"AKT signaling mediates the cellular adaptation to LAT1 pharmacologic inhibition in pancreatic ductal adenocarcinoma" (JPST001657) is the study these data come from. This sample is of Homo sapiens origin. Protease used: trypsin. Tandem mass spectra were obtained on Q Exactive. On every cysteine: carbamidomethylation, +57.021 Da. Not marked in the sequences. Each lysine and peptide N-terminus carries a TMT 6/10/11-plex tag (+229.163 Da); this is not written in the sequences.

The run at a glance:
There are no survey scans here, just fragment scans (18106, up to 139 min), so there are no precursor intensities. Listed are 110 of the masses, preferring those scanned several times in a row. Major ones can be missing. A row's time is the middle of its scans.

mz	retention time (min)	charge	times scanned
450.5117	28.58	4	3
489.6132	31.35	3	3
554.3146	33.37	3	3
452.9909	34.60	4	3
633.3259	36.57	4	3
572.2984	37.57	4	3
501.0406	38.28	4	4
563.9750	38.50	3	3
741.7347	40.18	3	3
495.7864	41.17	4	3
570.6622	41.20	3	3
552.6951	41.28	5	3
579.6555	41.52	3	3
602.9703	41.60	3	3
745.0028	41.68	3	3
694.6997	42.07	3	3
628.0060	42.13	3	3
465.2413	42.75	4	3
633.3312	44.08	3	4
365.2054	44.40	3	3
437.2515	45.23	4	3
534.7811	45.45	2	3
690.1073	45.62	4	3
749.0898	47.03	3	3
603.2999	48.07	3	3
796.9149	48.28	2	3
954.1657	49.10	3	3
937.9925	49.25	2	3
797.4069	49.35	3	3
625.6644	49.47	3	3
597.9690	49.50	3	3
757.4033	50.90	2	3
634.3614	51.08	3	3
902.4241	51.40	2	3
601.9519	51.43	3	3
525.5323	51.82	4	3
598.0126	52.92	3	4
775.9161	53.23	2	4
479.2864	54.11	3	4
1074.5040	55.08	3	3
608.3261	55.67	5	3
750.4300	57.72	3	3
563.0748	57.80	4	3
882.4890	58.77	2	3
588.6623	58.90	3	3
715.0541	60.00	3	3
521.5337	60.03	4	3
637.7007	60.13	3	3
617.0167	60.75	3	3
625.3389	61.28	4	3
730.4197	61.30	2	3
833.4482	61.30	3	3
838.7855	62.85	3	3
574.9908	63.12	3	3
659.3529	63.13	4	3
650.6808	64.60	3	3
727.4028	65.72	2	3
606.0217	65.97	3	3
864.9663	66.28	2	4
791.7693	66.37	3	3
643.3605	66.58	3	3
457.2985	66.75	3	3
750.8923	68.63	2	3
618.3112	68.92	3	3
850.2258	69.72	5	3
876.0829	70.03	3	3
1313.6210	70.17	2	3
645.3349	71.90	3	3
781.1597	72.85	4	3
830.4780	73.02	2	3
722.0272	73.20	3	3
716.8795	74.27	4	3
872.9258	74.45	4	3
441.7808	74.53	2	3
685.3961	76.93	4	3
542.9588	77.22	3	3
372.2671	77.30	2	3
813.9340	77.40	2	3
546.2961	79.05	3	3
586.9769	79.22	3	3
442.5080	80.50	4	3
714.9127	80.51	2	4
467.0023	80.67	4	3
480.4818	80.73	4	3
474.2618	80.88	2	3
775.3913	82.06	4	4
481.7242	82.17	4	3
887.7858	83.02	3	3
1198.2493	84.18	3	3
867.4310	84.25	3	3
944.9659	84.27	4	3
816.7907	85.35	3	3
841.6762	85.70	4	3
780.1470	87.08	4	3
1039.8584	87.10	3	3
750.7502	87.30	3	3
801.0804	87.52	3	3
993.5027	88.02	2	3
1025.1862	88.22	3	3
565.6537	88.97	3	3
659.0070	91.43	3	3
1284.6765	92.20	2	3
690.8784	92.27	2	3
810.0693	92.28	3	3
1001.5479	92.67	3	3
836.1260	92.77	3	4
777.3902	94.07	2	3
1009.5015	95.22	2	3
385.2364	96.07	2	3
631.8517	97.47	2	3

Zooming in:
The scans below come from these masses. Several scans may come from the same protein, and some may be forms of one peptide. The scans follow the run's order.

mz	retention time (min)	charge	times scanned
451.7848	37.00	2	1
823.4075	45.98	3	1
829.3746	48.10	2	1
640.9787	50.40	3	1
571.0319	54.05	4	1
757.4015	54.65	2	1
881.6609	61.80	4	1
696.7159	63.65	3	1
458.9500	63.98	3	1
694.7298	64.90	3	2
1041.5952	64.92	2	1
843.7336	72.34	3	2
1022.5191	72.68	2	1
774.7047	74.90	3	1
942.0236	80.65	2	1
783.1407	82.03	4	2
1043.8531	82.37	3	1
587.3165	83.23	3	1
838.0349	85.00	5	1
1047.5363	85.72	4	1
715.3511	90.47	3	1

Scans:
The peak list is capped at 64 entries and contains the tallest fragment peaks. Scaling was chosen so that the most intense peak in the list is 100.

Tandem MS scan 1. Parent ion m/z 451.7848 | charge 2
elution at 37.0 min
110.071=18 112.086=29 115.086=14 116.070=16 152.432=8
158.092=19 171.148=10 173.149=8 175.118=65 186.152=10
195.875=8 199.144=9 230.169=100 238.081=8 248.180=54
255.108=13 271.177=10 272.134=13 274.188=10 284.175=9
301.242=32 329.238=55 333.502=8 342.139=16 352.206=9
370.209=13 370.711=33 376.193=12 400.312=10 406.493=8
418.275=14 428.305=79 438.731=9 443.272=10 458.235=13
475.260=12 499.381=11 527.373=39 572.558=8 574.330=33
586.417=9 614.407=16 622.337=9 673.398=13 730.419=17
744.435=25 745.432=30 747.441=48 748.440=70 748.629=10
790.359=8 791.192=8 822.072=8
What each peak is: 175.118 y(1), 376.193 y(4), 475.260 y(5), 574.330 y(6), 329.238 b(1), 428.305 b(2), 527.373 b(3), 614.407 b(4), 158.092 y(1)-NH3, 272.134 y(3)-NH3, 458.235 y(5)-NH3, 301.242 a(1), 400.312 a(2), 499.381 a(3), 443.272 parent-NH3(2+), 112.086 imm. R-NH3, 230.169 intact tag
Plausible peptides:
- VVVSGGR (confidence 99%)
Protein: Electron transfer flavoprotein subunit alpha, mitochondrial (ETFA, P13804)

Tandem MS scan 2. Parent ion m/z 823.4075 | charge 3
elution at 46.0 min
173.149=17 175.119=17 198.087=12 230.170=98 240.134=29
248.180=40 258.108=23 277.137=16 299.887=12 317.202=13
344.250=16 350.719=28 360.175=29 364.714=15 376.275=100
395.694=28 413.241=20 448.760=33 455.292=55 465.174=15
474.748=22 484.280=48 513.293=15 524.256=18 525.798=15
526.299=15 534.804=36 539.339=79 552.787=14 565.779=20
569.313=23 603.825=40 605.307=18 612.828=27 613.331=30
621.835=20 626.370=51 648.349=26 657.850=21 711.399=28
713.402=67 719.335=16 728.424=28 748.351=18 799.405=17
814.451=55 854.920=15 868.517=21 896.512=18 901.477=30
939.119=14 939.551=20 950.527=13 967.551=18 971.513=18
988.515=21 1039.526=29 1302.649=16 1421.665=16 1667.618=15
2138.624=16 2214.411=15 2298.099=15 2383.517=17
What each peak is: 376.275 y(1), 539.339 y(2), 626.370 y(3), 713.402 y(4), 814.451 y(5), 901.477 y(6), 988.515 y(7), 728.424 b(5), 364.714 b(5)(2+), 413.241 b(6)(2+), 896.512 b(7), 448.760 b(7)(2+), 967.551 b(8), 484.280 b(8)(2+), 534.804 b(9)(2+), 455.292 b(2)-H2O, 711.399 b(5)-NH3, 950.527 b(8)-NH3, 525.798 b(9)-H2O(2+), 569.313 b(10)-H3PO4(2+), 612.828 b(11)-H3PO4(2+), 648.349 b(12)-H3PO4(2+), 868.517 a(7), 939.551 a(8), 240.134 APA internal, 230.170 intact tag, 526.299 b(9)-H2O(2+) 13C, 613.331 b(11)-H3PO4(2+) 13C
Plausible peptides:
- RSPSAPAATS(ph)SASSSTSSYK (confidence 60%)
- RSPSAPAAT(ph)SSASSSTSSYK (confidence 20%)
- RSPSAPAATSS(ph)ASSSTSSYK (confidence 15%)
Protein: Leucine-rich repeat-containing protein 41 (LRRC41, Q15345)

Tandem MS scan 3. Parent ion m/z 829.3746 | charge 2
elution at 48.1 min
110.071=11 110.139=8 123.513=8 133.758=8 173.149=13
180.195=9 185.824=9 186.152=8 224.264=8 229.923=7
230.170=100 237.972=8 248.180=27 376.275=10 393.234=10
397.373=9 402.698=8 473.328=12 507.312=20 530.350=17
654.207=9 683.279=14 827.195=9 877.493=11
What each peak is: -
Plausible peptides: unknown

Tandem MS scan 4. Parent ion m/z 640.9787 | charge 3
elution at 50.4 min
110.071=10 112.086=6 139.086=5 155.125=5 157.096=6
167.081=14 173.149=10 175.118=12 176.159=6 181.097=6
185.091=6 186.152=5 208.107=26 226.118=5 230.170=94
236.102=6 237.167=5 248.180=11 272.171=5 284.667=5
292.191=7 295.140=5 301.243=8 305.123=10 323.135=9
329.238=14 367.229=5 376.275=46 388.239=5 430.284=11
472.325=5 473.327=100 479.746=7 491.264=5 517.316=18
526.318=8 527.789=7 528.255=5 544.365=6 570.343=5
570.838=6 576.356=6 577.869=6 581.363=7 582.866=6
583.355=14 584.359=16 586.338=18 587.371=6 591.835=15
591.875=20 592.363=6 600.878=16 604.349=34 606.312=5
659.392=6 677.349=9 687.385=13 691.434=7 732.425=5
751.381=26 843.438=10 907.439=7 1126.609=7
What each peak is: 376.275 y(1), 473.327 y(2), 237.167 y(2)(2+), 732.425 y(4), 329.238 b(1), 430.284 b(2), 517.316 b(3), 604.349 b(4), 751.381 b(5), 584.359 y(3)-NH3, 586.338 b(4)-H2O, 687.385 b(5)-CH4SO, 907.439 b(7)-H3PO4, 301.243 a(1), 576.356 a(4), 230.170 intact tag
Plausible peptides:
- VTSSM(ox)SS(ph)PSMQPK (confidence 75%)
- VTSSM(ox)SSPS(ph)MQPK (confidence 15%)
- VTSSM(ox)S(ph)SPSMQPK (confidence 10%)
Protein: Liprin-alpha-1 (PPFIA1, Q13136)

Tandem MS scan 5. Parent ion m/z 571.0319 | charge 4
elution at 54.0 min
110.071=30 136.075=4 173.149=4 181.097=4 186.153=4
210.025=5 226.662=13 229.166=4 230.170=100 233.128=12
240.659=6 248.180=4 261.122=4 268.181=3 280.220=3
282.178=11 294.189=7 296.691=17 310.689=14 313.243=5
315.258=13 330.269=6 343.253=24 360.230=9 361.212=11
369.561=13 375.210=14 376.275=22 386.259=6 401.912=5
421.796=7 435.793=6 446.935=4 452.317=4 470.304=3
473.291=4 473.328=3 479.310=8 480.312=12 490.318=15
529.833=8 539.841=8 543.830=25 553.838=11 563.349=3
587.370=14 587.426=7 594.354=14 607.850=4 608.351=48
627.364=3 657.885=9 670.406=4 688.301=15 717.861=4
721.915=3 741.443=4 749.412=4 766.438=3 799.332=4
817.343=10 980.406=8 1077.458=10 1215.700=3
What each peak is: 376.275 y(1), 490.318 y(2), 817.343 y(4), 980.406 y(5), 1077.458 y(6), 717.861 y(7)(2+), 343.253 b(1), 480.312 b(2), 240.659 b(2)(2+), 473.291 y(2)-NH3, 799.332 y(4)-H2O, 563.349 b(3)-H3PO4, 282.178 b(3)-H3PO4(2+), 310.689 b(4)-H3PO4(2+), 749.412 b(5)-H3PO4, 375.210 b(5)-H3PO4(2+), 553.838 b(6)-H3PO4(2+), 315.258 a(1), 452.317 a(2), 110.071 imm. H, 136.075 imm. Y, 230.170 intact tag
Plausible peptides:
- IHT(ph)GEKPYS(ph)CNK (confidence 75%)
- IHT(ph)GEKPY(ph)SCNK (confidence 25%)
Protein: Zinc finger protein 528 (ZNF528, Q3MIS6)

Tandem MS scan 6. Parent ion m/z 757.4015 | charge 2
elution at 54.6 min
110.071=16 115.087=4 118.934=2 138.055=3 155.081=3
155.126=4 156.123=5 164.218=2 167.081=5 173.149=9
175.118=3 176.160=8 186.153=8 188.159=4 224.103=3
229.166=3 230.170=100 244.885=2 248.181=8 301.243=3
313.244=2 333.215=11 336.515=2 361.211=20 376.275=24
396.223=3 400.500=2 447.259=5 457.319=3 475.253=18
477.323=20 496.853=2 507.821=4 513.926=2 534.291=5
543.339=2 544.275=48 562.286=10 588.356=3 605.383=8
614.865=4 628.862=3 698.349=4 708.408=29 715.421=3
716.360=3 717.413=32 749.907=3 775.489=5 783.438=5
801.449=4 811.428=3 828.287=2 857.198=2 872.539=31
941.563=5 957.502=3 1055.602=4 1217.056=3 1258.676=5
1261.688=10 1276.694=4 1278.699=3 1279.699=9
What each peak is: 376.275 y(1), 477.323 y(2), 605.383 y(3), 775.489 y(5), 872.539 y(6), 361.211 b(1), 475.253 b(2), 588.356 y(3)-NH3, 941.563 y(7)-H3PO4, 1055.602 y(8)-H3PO4, 544.275 b(3)-H3PO4, 698.349 b(5)-H3PO4, 811.428 b(6)-H3PO4, 333.215 a(1), 447.259 a(2), 708.408 parent-H3PO4(2+), 155.081 PG internal, 396.223 PGLQ internal, 230.170 intact tag
Plausible peptides:
- MNS(ph)PGLQTK (confidence 90%)
Protein: Citron Rho-interacting kinase (CIT, O14578)

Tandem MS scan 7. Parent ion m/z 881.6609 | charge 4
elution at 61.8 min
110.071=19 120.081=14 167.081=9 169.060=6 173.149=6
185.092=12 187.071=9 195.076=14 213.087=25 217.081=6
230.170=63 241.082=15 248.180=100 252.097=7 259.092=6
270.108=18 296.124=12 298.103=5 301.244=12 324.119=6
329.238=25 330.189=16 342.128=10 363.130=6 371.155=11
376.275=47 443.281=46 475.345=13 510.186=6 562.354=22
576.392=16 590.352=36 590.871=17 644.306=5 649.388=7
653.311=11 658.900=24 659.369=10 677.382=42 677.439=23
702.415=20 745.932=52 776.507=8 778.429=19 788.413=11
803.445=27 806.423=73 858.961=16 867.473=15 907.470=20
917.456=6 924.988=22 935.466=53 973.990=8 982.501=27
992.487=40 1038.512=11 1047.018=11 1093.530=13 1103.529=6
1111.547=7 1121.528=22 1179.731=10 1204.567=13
What each peak is: 329.238 b(1), 443.281 b(2), 590.352 b(3), 677.382 b(4), 806.423 b(5), 935.466 b(6), 992.487 b(7), 1121.528 b(8), 659.369 b(4)-H2O, 788.413 b(5)-H2O, 917.456 b(6)-H2O, 1103.529 b(8)-H2O, 1204.567 b(9)-H2O, 301.244 a(1), 562.354 a(3), 649.388 a(4), 778.429 a(5), 907.470 a(6), 1093.530 a(8), 110.071 imm. H, 120.081 imm. F, 230.170 intact tag
Plausible peptides:
- VNFSEEGETEEDDQDSSHS(ph)SVTTVKAR selected as M+2 (confidence 15%)
- VNFSEEGETEEDDQDS(ph)SHSSVTTVKAR selected as M+2 (confidence 15%)
- VNFSEEGETEEDDQDSSHSS(ph)VTTVKAR selected as M+2 (confidence 15%)
- VNFSEEGETEEDDQDSS(ph)HSSVTTVKAR selected as M+2 (confidence 15%)
- something unlisted (confidence 40%)
Protein: Torsin-1A-interacting protein 1 (TOR1AIP1, Q5JTV8), if the peptide is right

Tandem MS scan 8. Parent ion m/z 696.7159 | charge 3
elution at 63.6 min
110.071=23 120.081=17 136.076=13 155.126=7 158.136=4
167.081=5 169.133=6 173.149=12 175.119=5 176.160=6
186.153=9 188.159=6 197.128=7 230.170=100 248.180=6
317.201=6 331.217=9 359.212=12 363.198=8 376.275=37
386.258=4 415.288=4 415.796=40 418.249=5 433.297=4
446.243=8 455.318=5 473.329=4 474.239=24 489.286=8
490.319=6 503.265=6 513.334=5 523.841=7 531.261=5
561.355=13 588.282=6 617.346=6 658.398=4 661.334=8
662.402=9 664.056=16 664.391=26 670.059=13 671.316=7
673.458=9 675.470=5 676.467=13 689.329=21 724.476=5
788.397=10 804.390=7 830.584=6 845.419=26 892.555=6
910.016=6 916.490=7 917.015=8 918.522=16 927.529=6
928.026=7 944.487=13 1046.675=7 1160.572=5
What each peak is: 376.275 y(1), 830.584 y(3), 415.796 y(3)(2+), 359.212 b(1), 474.239 b(2), 531.261 b(3), 588.282 b(4), 689.329 b(5), 788.397 b(6), 845.419 b(7), 944.487 b(8), 1046.675 y(5)-H3PO4, 523.841 y(5)-H3PO4(2+), 671.316 b(5)-H2O, 1160.572 b(10)-H3PO4, 331.217 a(1), 446.243 a(2), 503.265 a(3), 661.334 a(5), 916.490 a(8), 664.056 parent-H3PO4(3+), 120.081 imm. F, 230.170 intact tag, 664.391 parent-H3PO4(3+) 13C
Plausible peptides:
- EDGGTVGVFS(ph)PKK (confidence 99%)
Protein: Kinesin-like protein KIF1C (KIF1C, O43896)

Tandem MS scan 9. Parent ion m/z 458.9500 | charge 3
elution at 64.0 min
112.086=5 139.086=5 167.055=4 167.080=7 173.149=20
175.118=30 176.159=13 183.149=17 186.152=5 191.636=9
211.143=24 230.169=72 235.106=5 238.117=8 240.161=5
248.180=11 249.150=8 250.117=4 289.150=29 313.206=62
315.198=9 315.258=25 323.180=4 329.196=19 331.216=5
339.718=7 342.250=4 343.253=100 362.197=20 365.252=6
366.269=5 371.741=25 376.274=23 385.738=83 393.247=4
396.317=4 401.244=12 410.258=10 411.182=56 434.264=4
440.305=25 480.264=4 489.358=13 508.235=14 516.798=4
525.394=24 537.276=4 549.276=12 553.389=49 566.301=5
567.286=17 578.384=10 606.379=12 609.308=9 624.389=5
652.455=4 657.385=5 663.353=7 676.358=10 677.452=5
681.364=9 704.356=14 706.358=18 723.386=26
What each peak is: 175.118 y(1), 516.798 y(9)(2+), 343.253 b(1), 440.305 b(2), 553.389 b(3), 652.455 b(4), 315.258 a(1), 525.394 a(3), 112.086 imm. R-NH3, 230.169 intact tag
Plausible peptides:
- LPLVGQYSLR (confidence 95%)
Protein: Cyclin-dependent kinase 10 (CDK10, Q15131)

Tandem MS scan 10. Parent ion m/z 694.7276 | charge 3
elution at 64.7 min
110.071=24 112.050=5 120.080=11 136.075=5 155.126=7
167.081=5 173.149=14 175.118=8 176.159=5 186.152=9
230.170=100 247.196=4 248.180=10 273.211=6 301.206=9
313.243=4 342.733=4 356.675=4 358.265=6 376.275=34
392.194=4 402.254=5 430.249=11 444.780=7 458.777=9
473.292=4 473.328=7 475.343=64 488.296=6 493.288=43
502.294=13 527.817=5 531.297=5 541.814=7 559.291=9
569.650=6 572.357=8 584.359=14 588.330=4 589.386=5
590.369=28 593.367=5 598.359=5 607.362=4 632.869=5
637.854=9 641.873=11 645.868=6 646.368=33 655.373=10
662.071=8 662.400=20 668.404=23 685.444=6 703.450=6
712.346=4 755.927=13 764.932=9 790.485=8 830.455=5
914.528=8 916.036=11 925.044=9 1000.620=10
What each peak is: 376.275 y(1), 475.343 y(2), 589.386 y(3), 301.206 b(1), 430.249 b(2), 559.291 b(3), 458.777 b(4)(2+), 358.265 y(1)-H2O, 572.357 y(3)-NH3, 685.444 y(4)-NH3, 493.288 b(5)-H3PO4(2+), 541.814 b(6)-H3PO4(2+), 598.359 b(7)-H3PO4(2+), 641.873 b(8)-H3PO4(2+), 273.211 a(1), 402.254 a(2), 531.297 a(3), 662.071 parent-H3PO4(3+), 230.170 intact tag
Plausible peptides:
- AEEKS(ph)PISINVK (confidence 85%)
- something unlisted (confidence 15%)
Protein: Cyclin-L1 (CCNL1, Q9UK58)

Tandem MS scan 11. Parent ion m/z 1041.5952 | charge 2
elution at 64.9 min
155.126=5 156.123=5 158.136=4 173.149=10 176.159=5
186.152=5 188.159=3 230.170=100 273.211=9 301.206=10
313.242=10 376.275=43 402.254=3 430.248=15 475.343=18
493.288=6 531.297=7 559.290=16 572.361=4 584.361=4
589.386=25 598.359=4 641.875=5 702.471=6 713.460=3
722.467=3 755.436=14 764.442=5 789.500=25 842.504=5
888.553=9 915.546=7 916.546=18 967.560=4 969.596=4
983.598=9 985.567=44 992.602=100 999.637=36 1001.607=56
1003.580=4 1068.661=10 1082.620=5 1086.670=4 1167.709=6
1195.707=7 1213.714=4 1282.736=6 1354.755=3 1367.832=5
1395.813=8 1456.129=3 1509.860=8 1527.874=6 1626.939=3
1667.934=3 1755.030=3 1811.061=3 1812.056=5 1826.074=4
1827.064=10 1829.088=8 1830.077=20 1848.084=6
The same neutral mass as scan 10, at another charge and at about the same time. Shared peaks include scan 10's b(1), b(2), b(3), y(1), y(2) and y(3).
What each peak is: 376.275 y(1), 475.343 y(2), 589.386 y(3), 702.471 y(4), 789.500 y(5), 999.637 y(7), 301.206 b(1), 430.248 b(2), 559.290 b(3), 916.546 b(4), 572.361 y(3)-NH3, 1068.661 y(8)-H3PO4, 713.460 y(9)-H3PO4(2+), 842.504 y(11)-H3PO4(2+), 985.567 b(5)-H3PO4, 1082.620 b(6)-H3PO4, 1195.707 b(7)-H3PO4, 598.359 b(7)-H3PO4(2+), 1282.736 b(8)-H3PO4, 641.875 b(8)-H3PO4(2+), 1395.813 b(9)-H3PO4, 1509.860 b(10)-H3PO4, 755.436 b(10)-H3PO4(2+), 273.211 a(1), 402.254 a(2), 531.297 a(3), 888.553 a(4), 992.602 parent-H3PO4(2+), 230.170 intact tag
Plausible peptides:
- AEEKS(ph)PISINVK (confidence 99%)
Protein: Cyclin-L1 (CCNL1, Q9UK58)

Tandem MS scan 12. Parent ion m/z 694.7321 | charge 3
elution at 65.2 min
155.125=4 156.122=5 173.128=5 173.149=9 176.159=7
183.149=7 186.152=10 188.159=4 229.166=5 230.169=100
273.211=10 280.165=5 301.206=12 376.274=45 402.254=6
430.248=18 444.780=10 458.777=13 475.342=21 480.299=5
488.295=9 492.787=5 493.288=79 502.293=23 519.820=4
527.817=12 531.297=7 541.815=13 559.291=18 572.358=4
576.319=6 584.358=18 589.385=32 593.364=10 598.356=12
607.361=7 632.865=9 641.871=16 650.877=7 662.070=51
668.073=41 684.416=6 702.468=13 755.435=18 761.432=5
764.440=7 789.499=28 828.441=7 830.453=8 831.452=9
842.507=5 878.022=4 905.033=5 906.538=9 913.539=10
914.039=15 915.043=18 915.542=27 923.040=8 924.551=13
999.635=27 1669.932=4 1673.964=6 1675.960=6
Same neutral mass as scan 11, at another charge and at about the same time. Recurring here: scan 11's b(2), b(3), y(1), y(2), y(3), y(4), y(5) and y(7).
What each peak is: 376.274 y(1), 475.342 y(2), 589.385 y(3), 702.468 y(4), 789.499 y(5), 999.635 y(7), 301.206 b(1), 430.248 b(2), 559.291 b(3), 458.777 b(4)(2+), 572.358 y(3)-NH3, 842.507 y(11)-H3PO4(2+), 493.288 b(5)-H3PO4(2+), 541.815 b(6)-H3PO4(2+), 598.356 b(7)-H3PO4(2+), 641.871 b(8)-H3PO4(2+), 755.435 b(10)-H3PO4(2+), 273.211 a(1), 402.254 a(2), 531.297 a(3), 662.070 parent-H3PO4(3+), 230.169 intact tag
Plausible peptides:
- AEEKS(ph)PISINVK (confidence 99%)
Protein: Cyclin-L1 (CCNL1, Q9UK58)

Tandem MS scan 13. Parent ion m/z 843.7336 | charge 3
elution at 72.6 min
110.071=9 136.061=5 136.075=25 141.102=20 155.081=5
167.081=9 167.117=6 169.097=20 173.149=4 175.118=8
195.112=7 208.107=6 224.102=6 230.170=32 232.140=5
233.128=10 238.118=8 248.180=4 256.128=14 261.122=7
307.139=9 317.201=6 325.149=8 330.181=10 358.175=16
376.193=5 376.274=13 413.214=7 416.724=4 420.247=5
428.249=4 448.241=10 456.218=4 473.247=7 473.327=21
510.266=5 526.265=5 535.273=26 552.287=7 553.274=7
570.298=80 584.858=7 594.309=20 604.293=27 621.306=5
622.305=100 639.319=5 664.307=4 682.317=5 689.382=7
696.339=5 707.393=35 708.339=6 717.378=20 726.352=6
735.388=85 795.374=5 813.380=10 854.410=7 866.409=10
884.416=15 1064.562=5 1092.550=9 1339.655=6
What each peak is: 175.118 y(1), 232.140 y(2), 376.193 y(4), 473.247 y(5), 570.298 y(6), 317.201 b(1), 448.241 b(2), 535.273 b(3), 622.305 b(4), 735.388 b(5), 1092.550 b(8), 456.218 y(5)-NH3, 552.287 y(6)-H2O, 553.274 y(6)-NH3, 639.319 y(7)-H3PO4, 726.352 y(8)-H3PO4, 813.380 y(9)-H3PO4, 884.416 y(10)-H3PO4, 1339.655 y(15)-H3PO4, 604.293 b(4)-H2O, 717.378 b(5)-H2O, 420.247 a(2), 594.309 a(4), 707.393 a(5), 1064.562 a(8), 141.102 PA-CO internal, 155.081 PG internal, 167.117 PP-CO internal, 169.097 PA internal, 195.112 PP internal, 233.128 PY-CO internal, 238.118 PAS-H2O internal, 256.128 PAS internal, 261.122 PY internal, 358.175 PPY internal, 526.265 PPYPA internal, 136.075 imm. Y, 230.170 intact tag
Plausible peptides:
- SMSSIPPYPASSLASSS(ph)PPGSGR (confidence 95%)
Protein: Liprin-alpha-1 (PPFIA1, Q13136)

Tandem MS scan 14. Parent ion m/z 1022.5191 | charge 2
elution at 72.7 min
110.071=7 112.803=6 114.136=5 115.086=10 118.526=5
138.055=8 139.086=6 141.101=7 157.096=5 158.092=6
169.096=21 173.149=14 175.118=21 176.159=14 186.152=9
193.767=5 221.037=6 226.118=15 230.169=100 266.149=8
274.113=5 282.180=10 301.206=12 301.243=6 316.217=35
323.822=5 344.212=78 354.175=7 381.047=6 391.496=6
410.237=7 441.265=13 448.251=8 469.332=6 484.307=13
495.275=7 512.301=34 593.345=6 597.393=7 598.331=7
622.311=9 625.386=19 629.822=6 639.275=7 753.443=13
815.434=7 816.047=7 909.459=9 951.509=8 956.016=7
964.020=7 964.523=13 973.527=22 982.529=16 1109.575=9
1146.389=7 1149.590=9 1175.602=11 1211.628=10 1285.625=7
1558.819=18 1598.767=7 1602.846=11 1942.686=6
What each peak is: -
Plausible peptides: not identified

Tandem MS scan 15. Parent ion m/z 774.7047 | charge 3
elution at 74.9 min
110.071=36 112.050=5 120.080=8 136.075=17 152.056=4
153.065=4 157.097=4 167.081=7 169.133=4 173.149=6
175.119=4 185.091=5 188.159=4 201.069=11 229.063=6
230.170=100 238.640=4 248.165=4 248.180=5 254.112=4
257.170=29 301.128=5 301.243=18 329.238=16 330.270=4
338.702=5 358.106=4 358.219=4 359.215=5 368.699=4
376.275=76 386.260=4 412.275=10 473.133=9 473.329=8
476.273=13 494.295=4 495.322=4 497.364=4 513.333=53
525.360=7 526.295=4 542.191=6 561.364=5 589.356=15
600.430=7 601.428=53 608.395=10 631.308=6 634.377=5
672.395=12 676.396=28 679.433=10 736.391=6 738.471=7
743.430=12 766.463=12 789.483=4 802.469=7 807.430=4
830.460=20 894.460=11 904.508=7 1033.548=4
What each peak is: 376.275 y(1), 513.333 y(2), 257.170 y(2)(2+), 676.396 y(3), 338.702 y(3)(2+), 789.483 y(4), 904.508 y(5), 1033.548 y(6), 329.238 b(1), 476.273 b(2), 589.356 b(3), 736.391 b(4), 807.430 b(5), 894.460 b(6), 495.322 y(2)-H2O, 412.275 b(2)-CH4SO, 525.360 b(3)-CH4SO, 672.395 b(4)-CH4SO, 743.430 b(5)-CH4SO, 830.460 b(6)-CH4SO, 301.243 a(1), 561.364 a(3), 157.097 SP-CO internal, 167.081 SP-H2O internal, 185.091 SP internal, 301.128 YH internal, 110.071 imm. H, 136.075 imm. Y, 230.170 intact tag
Plausible peptides:
- VM(ox)LM(ox)ASPS(ph)MEDLYHK (confidence 85%)
- VM(ox)LM(ox)AS(ph)PSMEDLYHK (confidence 15%)
Protein: Cell division cycle and apoptosis regulator protein 1 (CCAR1, Q8IX12)

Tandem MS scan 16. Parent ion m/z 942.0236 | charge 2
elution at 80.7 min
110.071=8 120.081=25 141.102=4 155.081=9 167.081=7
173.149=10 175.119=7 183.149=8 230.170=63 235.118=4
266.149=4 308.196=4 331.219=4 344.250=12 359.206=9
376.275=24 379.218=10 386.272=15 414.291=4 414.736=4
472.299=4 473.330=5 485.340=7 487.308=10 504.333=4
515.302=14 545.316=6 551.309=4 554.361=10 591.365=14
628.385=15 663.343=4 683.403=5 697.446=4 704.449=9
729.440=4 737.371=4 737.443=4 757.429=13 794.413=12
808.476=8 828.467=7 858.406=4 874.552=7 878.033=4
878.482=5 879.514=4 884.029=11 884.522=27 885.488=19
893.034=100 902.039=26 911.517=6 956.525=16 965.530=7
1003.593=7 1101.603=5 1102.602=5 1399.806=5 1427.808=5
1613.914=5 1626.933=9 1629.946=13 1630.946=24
What each peak is: 376.275 y(1), 504.333 y(2), 591.365 y(3), 704.449 y(4), 874.552 y(6), 1003.593 y(7), 386.272 b(1), 485.340 b(2), 487.308 y(2)-NH3, 1399.806 y(11)-H3PO4, 554.361 b(3)-H3PO4, 683.403 b(4)-H3PO4, 911.517 b(6)-H3PO4, 893.034 parent-H3PO4(2+), 230.170 intact tag
Plausible peptides:
- RVS(ph)EVEAVLSQK (confidence 99%)
Protein: Citron Rho-interacting kinase (CIT, O14578)

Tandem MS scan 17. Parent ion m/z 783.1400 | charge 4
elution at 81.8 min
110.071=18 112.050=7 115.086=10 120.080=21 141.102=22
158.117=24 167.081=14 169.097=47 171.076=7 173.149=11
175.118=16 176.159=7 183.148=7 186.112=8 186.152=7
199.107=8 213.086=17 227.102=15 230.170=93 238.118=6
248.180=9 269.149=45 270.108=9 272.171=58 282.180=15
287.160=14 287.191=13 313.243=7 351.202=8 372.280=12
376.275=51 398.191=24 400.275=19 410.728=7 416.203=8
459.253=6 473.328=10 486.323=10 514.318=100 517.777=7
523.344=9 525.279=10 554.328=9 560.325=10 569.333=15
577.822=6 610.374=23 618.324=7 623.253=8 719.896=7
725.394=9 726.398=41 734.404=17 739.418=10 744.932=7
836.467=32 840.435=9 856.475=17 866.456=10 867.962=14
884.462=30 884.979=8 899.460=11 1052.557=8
What each peak is: 175.118 y(1), 272.171 y(2), 623.253 y(5), 618.324 y(9)(2+), 287.191 b(1), 400.275 b(2), 514.318 b(3), 726.398 b(5), 884.462 b(7), 1052.557 b(9), 525.279 y(5)-H3PO4, 569.333 y(9)-H3PO4(2+), 866.456 b(7)-H2O, 372.280 a(2), 486.323 a(3), 856.475 a(7), 270.108 PDG internal, 282.180 PAL internal, 120.080 imm. F, 230.170 intact tag
Plausible peptides:
- GLNPDGTPALSTLGGFS(ph)PASKPSS(ph)PR (confidence 45%)
- GLNPDGTPALS(ph)TLGGFSPASKPSS(ph)PR (confidence 20%)
- GLNPDGTPALSTLGGFS(ph)PASKPS(ph)SPR (confidence 5%)
- GLNPDGTPALST(ph)LGGFSPASKPSS(ph)PR (confidence 5%)
- something unlisted (confidence 25%)
Protein: Cyclin-L1 (CCNL1, Q9UK58), if the peptide is right

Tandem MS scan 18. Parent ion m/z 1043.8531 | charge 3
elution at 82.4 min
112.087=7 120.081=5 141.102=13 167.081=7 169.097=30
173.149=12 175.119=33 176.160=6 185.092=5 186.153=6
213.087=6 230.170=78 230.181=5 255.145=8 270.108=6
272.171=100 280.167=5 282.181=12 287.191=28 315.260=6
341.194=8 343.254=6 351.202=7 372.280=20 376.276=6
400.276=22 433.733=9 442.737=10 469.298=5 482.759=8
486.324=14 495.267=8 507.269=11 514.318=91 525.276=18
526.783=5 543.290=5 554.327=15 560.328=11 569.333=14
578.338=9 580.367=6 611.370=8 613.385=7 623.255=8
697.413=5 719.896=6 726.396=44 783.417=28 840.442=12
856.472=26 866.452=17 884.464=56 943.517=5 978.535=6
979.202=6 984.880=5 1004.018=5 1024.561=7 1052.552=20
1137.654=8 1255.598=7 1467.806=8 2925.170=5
What each peak is: 175.119 y(1), 272.171 y(2), 623.255 y(5), 287.191 b(1), 400.276 b(2), 514.318 b(3), 611.370 b(4), 726.396 b(5), 783.417 b(6), 884.464 b(7), 1052.552 b(9), 255.145 y(2)-NH3, 341.194 y(3)-H3PO4, 525.276 y(5)-H3PO4, 1137.654 y(9)-H3PO4, 569.333 y(9)-H3PO4(2+), 866.452 b(7)-H2O, 372.280 a(2), 486.324 a(3), 856.472 a(7), 1024.561 a(9), 141.102 PA-CO internal, 167.081 PS-H2O internal, 169.097 PA internal, 185.092 PS internal, 213.087 PD internal, 270.108 PDG internal, 282.181 PAL internal, 613.385 PASK internal, 112.087 imm. R-NH3, 120.081 imm. F, 230.170 intact tag
Plausible peptides:
- GLNPDGTPALSTLGGFS(ph)PASKPSS(ph)PR (confidence 80%)
- GLNPDGTPALS(ph)TLGGFSPASKPSS(ph)PR (confidence 10%)
- GLNPDGTPALST(ph)LGGFSPASKPSS(ph)PR (confidence 10%)
Protein: Cyclin-L1 (CCNL1, Q9UK58)

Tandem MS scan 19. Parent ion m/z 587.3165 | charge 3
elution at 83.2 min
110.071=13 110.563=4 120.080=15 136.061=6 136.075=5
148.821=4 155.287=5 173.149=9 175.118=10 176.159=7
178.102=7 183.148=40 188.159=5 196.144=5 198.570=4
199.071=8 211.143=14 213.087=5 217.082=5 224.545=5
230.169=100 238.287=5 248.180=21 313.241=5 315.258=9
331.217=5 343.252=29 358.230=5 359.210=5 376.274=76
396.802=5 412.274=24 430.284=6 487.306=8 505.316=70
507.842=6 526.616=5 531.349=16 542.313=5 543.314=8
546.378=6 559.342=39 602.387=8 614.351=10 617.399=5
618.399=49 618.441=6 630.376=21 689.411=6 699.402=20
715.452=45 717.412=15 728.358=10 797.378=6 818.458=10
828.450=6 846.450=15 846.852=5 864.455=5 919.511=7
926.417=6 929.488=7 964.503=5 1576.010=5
What each peak is: 376.274 y(1), 505.316 y(2), 618.399 y(3), 715.452 y(4), 358.230 y(4)(2+), 343.252 b(1), 728.358 b(4), 487.306 y(2)-H2O, 412.274 b(2)-H3PO4, 559.342 b(3)-H3PO4, 630.376 b(4)-H3PO4, 717.412 b(5)-H3PO4, 797.378 b(5)-H2O, 846.450 b(6)-H3PO4, 926.417 b(6)-H2O, 315.258 a(1), 183.148 PL-CO internal, 199.071 SE-H2O internal, 211.143 PL internal, 217.082 SE internal, 120.080 imm. F, 230.169 intact tag
Plausible peptides:
- LS(ph)FASETPLEK (confidence 99%)
Protein: Zinc finger protein 106 (ZNF106, Q9H2Y7)

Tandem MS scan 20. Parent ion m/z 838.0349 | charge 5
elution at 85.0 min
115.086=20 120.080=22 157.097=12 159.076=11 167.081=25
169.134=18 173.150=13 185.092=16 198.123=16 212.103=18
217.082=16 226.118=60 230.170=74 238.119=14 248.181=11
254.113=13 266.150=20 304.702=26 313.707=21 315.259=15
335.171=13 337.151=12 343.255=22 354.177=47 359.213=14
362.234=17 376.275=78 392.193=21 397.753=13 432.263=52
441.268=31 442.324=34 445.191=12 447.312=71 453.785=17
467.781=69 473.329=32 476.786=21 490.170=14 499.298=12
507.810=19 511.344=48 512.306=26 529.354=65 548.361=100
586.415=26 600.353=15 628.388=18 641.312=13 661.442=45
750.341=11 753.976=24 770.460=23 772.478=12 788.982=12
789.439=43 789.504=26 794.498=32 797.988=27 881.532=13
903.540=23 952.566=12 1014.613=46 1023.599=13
What each peak is: 376.275 y(1), 447.312 y(2), 548.361 y(3), 661.442 y(4), 789.504 y(5), 1014.613 y(7), 507.810 y(7)(2+), 343.255 b(1), 442.324 b(2), 529.354 b(3), 794.498 b(6), 881.532 b(7), 952.566 b(8), 1023.599 b(9), 772.478 y(5)-NH3, 499.298 y(7)-NH3(2+), 511.344 b(3)-H2O, 315.259 a(1), 266.150 PPA internal, 354.177 PQQ internal, 445.191 SELD internal, 641.312 PVSELD internal, 230.170 intact tag
Plausible peptides:
- LVSPPASAAASS(ph)PSSSPSPQPVSELDLSSEPQQLTAK (confidence 30%)
- LVSPPASAAASSPSSS(ph)PSPQPVSELDLSSEPQQLTAK (confidence 15%)
- LVSPPASAAASSPSSSPS(ph)PQPVSELDLSSEPQQLTAK (confidence 10%)
- LVSPPASAAAS(ph)SPSSSPSPQPVSELDLSSEPQQLTAK (confidence 10%)
- something unlisted (confidence 35%)
Protein: Isoform 2 of Protein LSM14 homolog B (LSM14B, Q9BX40-2) (or a close relative), if the peptide is right

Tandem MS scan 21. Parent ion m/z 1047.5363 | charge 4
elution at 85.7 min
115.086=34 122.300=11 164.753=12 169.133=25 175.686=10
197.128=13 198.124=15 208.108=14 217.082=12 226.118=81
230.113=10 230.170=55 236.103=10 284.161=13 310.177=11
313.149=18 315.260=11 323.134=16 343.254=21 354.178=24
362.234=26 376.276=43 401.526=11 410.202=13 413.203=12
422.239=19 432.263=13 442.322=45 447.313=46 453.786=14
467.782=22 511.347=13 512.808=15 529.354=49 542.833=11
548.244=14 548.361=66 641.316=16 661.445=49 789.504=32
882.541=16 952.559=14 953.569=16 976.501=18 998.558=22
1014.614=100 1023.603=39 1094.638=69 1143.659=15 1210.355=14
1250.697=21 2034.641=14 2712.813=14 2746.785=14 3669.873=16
What each peak is: 376.276 y(1), 447.313 y(2), 548.361 y(3), 661.445 y(4), 789.504 y(5), 1014.614 y(7), 1143.659 y(8), 343.254 b(1), 442.322 b(2), 529.354 b(3), 952.559 b(8), 1023.603 b(9), 1094.638 b(10), 511.347 b(3)-H2O, 1250.697 b(12)-H3PO4, 315.260 a(1), 169.133 PV-CO internal, 197.128 PV internal, 198.124 PQ-CO internal, 217.082 SE internal, 226.118 PQ internal, 230.113 ASA internal, 284.161 VSP internal, 313.149 SPQ internal, 354.178 PQQ internal, 410.202 PSPQ internal, 413.203 PVSE internal, 422.239 PQPV internal, 641.316 PVSELD internal, 230.170 intact tag, 953.569 b(8) 13C
Plausible peptides:
- LVSPPASAAASS(ph)PSSSPSPQPVSELDLSSEPQQLTAK selected as M+1 (confidence 30%)
- LVSPPASAAASSPSSS(ph)PSPQPVSELDLSSEPQQLTAK selected as M+1 (confidence 15%)
- LVSPPASAAASSPSSSPS(ph)PQPVSELDLSSEPQQLTAK selected as M+1 (confidence 15%)
- LVSPPASAAASSPSSSPSPQPVSELDLS(ph)SEPQQLTAK selected as M+1 (confidence 5%)
- something unlisted (confidence 35%)
Protein: Isoform 2 of Protein LSM14 homolog B (LSM14B, Q9BX40-2) (or a close relative), if the peptide is right

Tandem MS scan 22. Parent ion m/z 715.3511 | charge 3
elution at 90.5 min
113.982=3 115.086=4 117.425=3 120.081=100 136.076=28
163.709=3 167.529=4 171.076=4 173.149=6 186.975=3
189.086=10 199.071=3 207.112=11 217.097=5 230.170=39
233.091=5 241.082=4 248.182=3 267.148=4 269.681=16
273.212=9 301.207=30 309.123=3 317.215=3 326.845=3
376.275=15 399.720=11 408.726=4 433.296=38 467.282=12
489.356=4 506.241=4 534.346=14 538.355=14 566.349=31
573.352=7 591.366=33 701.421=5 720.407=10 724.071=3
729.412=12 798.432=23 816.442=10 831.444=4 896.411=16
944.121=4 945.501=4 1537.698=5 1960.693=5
What each peak is: 376.275 y(1), 433.296 y(2), 534.346 y(3), 591.366 y(4), 720.407 y(5), 301.207 b(1), 573.352 y(4)-H2O, 831.444 y(6)-H2O, 467.282 b(3)-H3PO4, 566.349 b(4)-H3PO4, 729.412 b(5)-H3PO4, 816.442 b(6)-H3PO4, 896.411 b(6)-H2O, 273.212 a(1), 120.081 imm. F, 136.076 imm. Y, 230.170 intact tag
Plausible peptides:
- APS(ph)VYSFFSEEGTGK (confidence 99%)
Protein: Zinc finger protein 106 (ZNF106, Q9H2Y7)

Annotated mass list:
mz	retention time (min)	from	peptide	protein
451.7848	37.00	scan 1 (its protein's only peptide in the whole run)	VVVSGGR	ETFA (rests on one peptide)
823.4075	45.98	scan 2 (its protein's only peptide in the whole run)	RSPSAPAATS(ph)SASSSTSSYK (site uncertain)	LRRC41 (rests on one peptide)
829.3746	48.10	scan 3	unlabelled	-
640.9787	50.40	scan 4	VTSSM(ox)SS(ph)PSMQPK (site uncertain)	PPFIA1
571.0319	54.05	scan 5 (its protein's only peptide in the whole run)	IHT(ph)GEKPYS(ph)CNK (site uncertain)	ZNF528 (rests on one peptide)
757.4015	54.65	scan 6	MNS(ph)PGLQTK	CIT
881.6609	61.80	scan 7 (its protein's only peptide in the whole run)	VNFSEEGETEEDDQDSSHS(ph)SVTTVKAR selected as M+2 (only a guess)	TOR1AIP1, if the peptide is right (rests on one peptide)
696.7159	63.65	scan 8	EDGGTVGVFS(ph)PKK	KIF1C
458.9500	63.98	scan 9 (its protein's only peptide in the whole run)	LPLVGQYSLR	CDK10 (rests on one peptide)
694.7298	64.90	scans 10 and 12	AEEKS(ph)PISINVK	CCNL1
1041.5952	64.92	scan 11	AEEKS(ph)PISINVK	CCNL1
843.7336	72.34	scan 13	SMSSIPPYPASSLASSS(ph)PPGSGR	PPFIA1
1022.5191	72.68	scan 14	unlabelled	-
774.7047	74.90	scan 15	VM(ox)LM(ox)ASPS(ph)MEDLYHK (site uncertain)	CCAR1
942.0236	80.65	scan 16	RVS(ph)EVEAVLSQK	CIT
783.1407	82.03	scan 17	GLNPDGTPALSTLGGFS(ph)PASKPSS(ph)PR (only a guess)	CCNL1, if the peptide is right
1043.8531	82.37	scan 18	GLNPDGTPALSTLGGFS(ph)PASKPSS(ph)PR (site uncertain)	CCNL1
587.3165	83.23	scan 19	LS(ph)FASETPLEK	ZNF106
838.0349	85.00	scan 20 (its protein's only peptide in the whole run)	LVSPPASAAASS(ph)PSSSPSPQPVSELDLSSEPQQLTAK (only a guess)	LSM14B (or a close relative), if the peptide is right (rests on one peptide)
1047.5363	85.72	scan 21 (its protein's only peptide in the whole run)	LVSPPASAAASS(ph)PSSSPSPQPVSELDLSSEPQQLTAK selected as M+1 (only a guess)	LSM14B (or a close relative), if the peptide is right (rests on one peptide)
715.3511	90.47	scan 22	APS(ph)VYSFFSEEGTGK	ZNF106

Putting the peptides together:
- Scans 4 and 13: 2 peptides of Liprin-alpha-1 (PPFIA1, Q13136). These scans cover residues 677-699 and 1166-1178 of its 1202 residues.
- Scans 6 and 16: 2 peptides of Citron Rho-interacting kinase (CIT, O14578). These scans cover residues 478-489 and 1430-1438 of its 2027 residues.
- Scans 10, 11, 12 and 18: 2 peptides of Cyclin-L1 (CCNL1, Q9UK58). These scans cover residues 319-344 and 348-359 of its 526 residues. Scan 17 may belong here too.
- Scans 19 and 22: 2 peptides of Zinc finger protein 106 (ZNF106, Q9H2Y7). These scans cover residues 870-884 and 1314-1324 of its 1883 residues.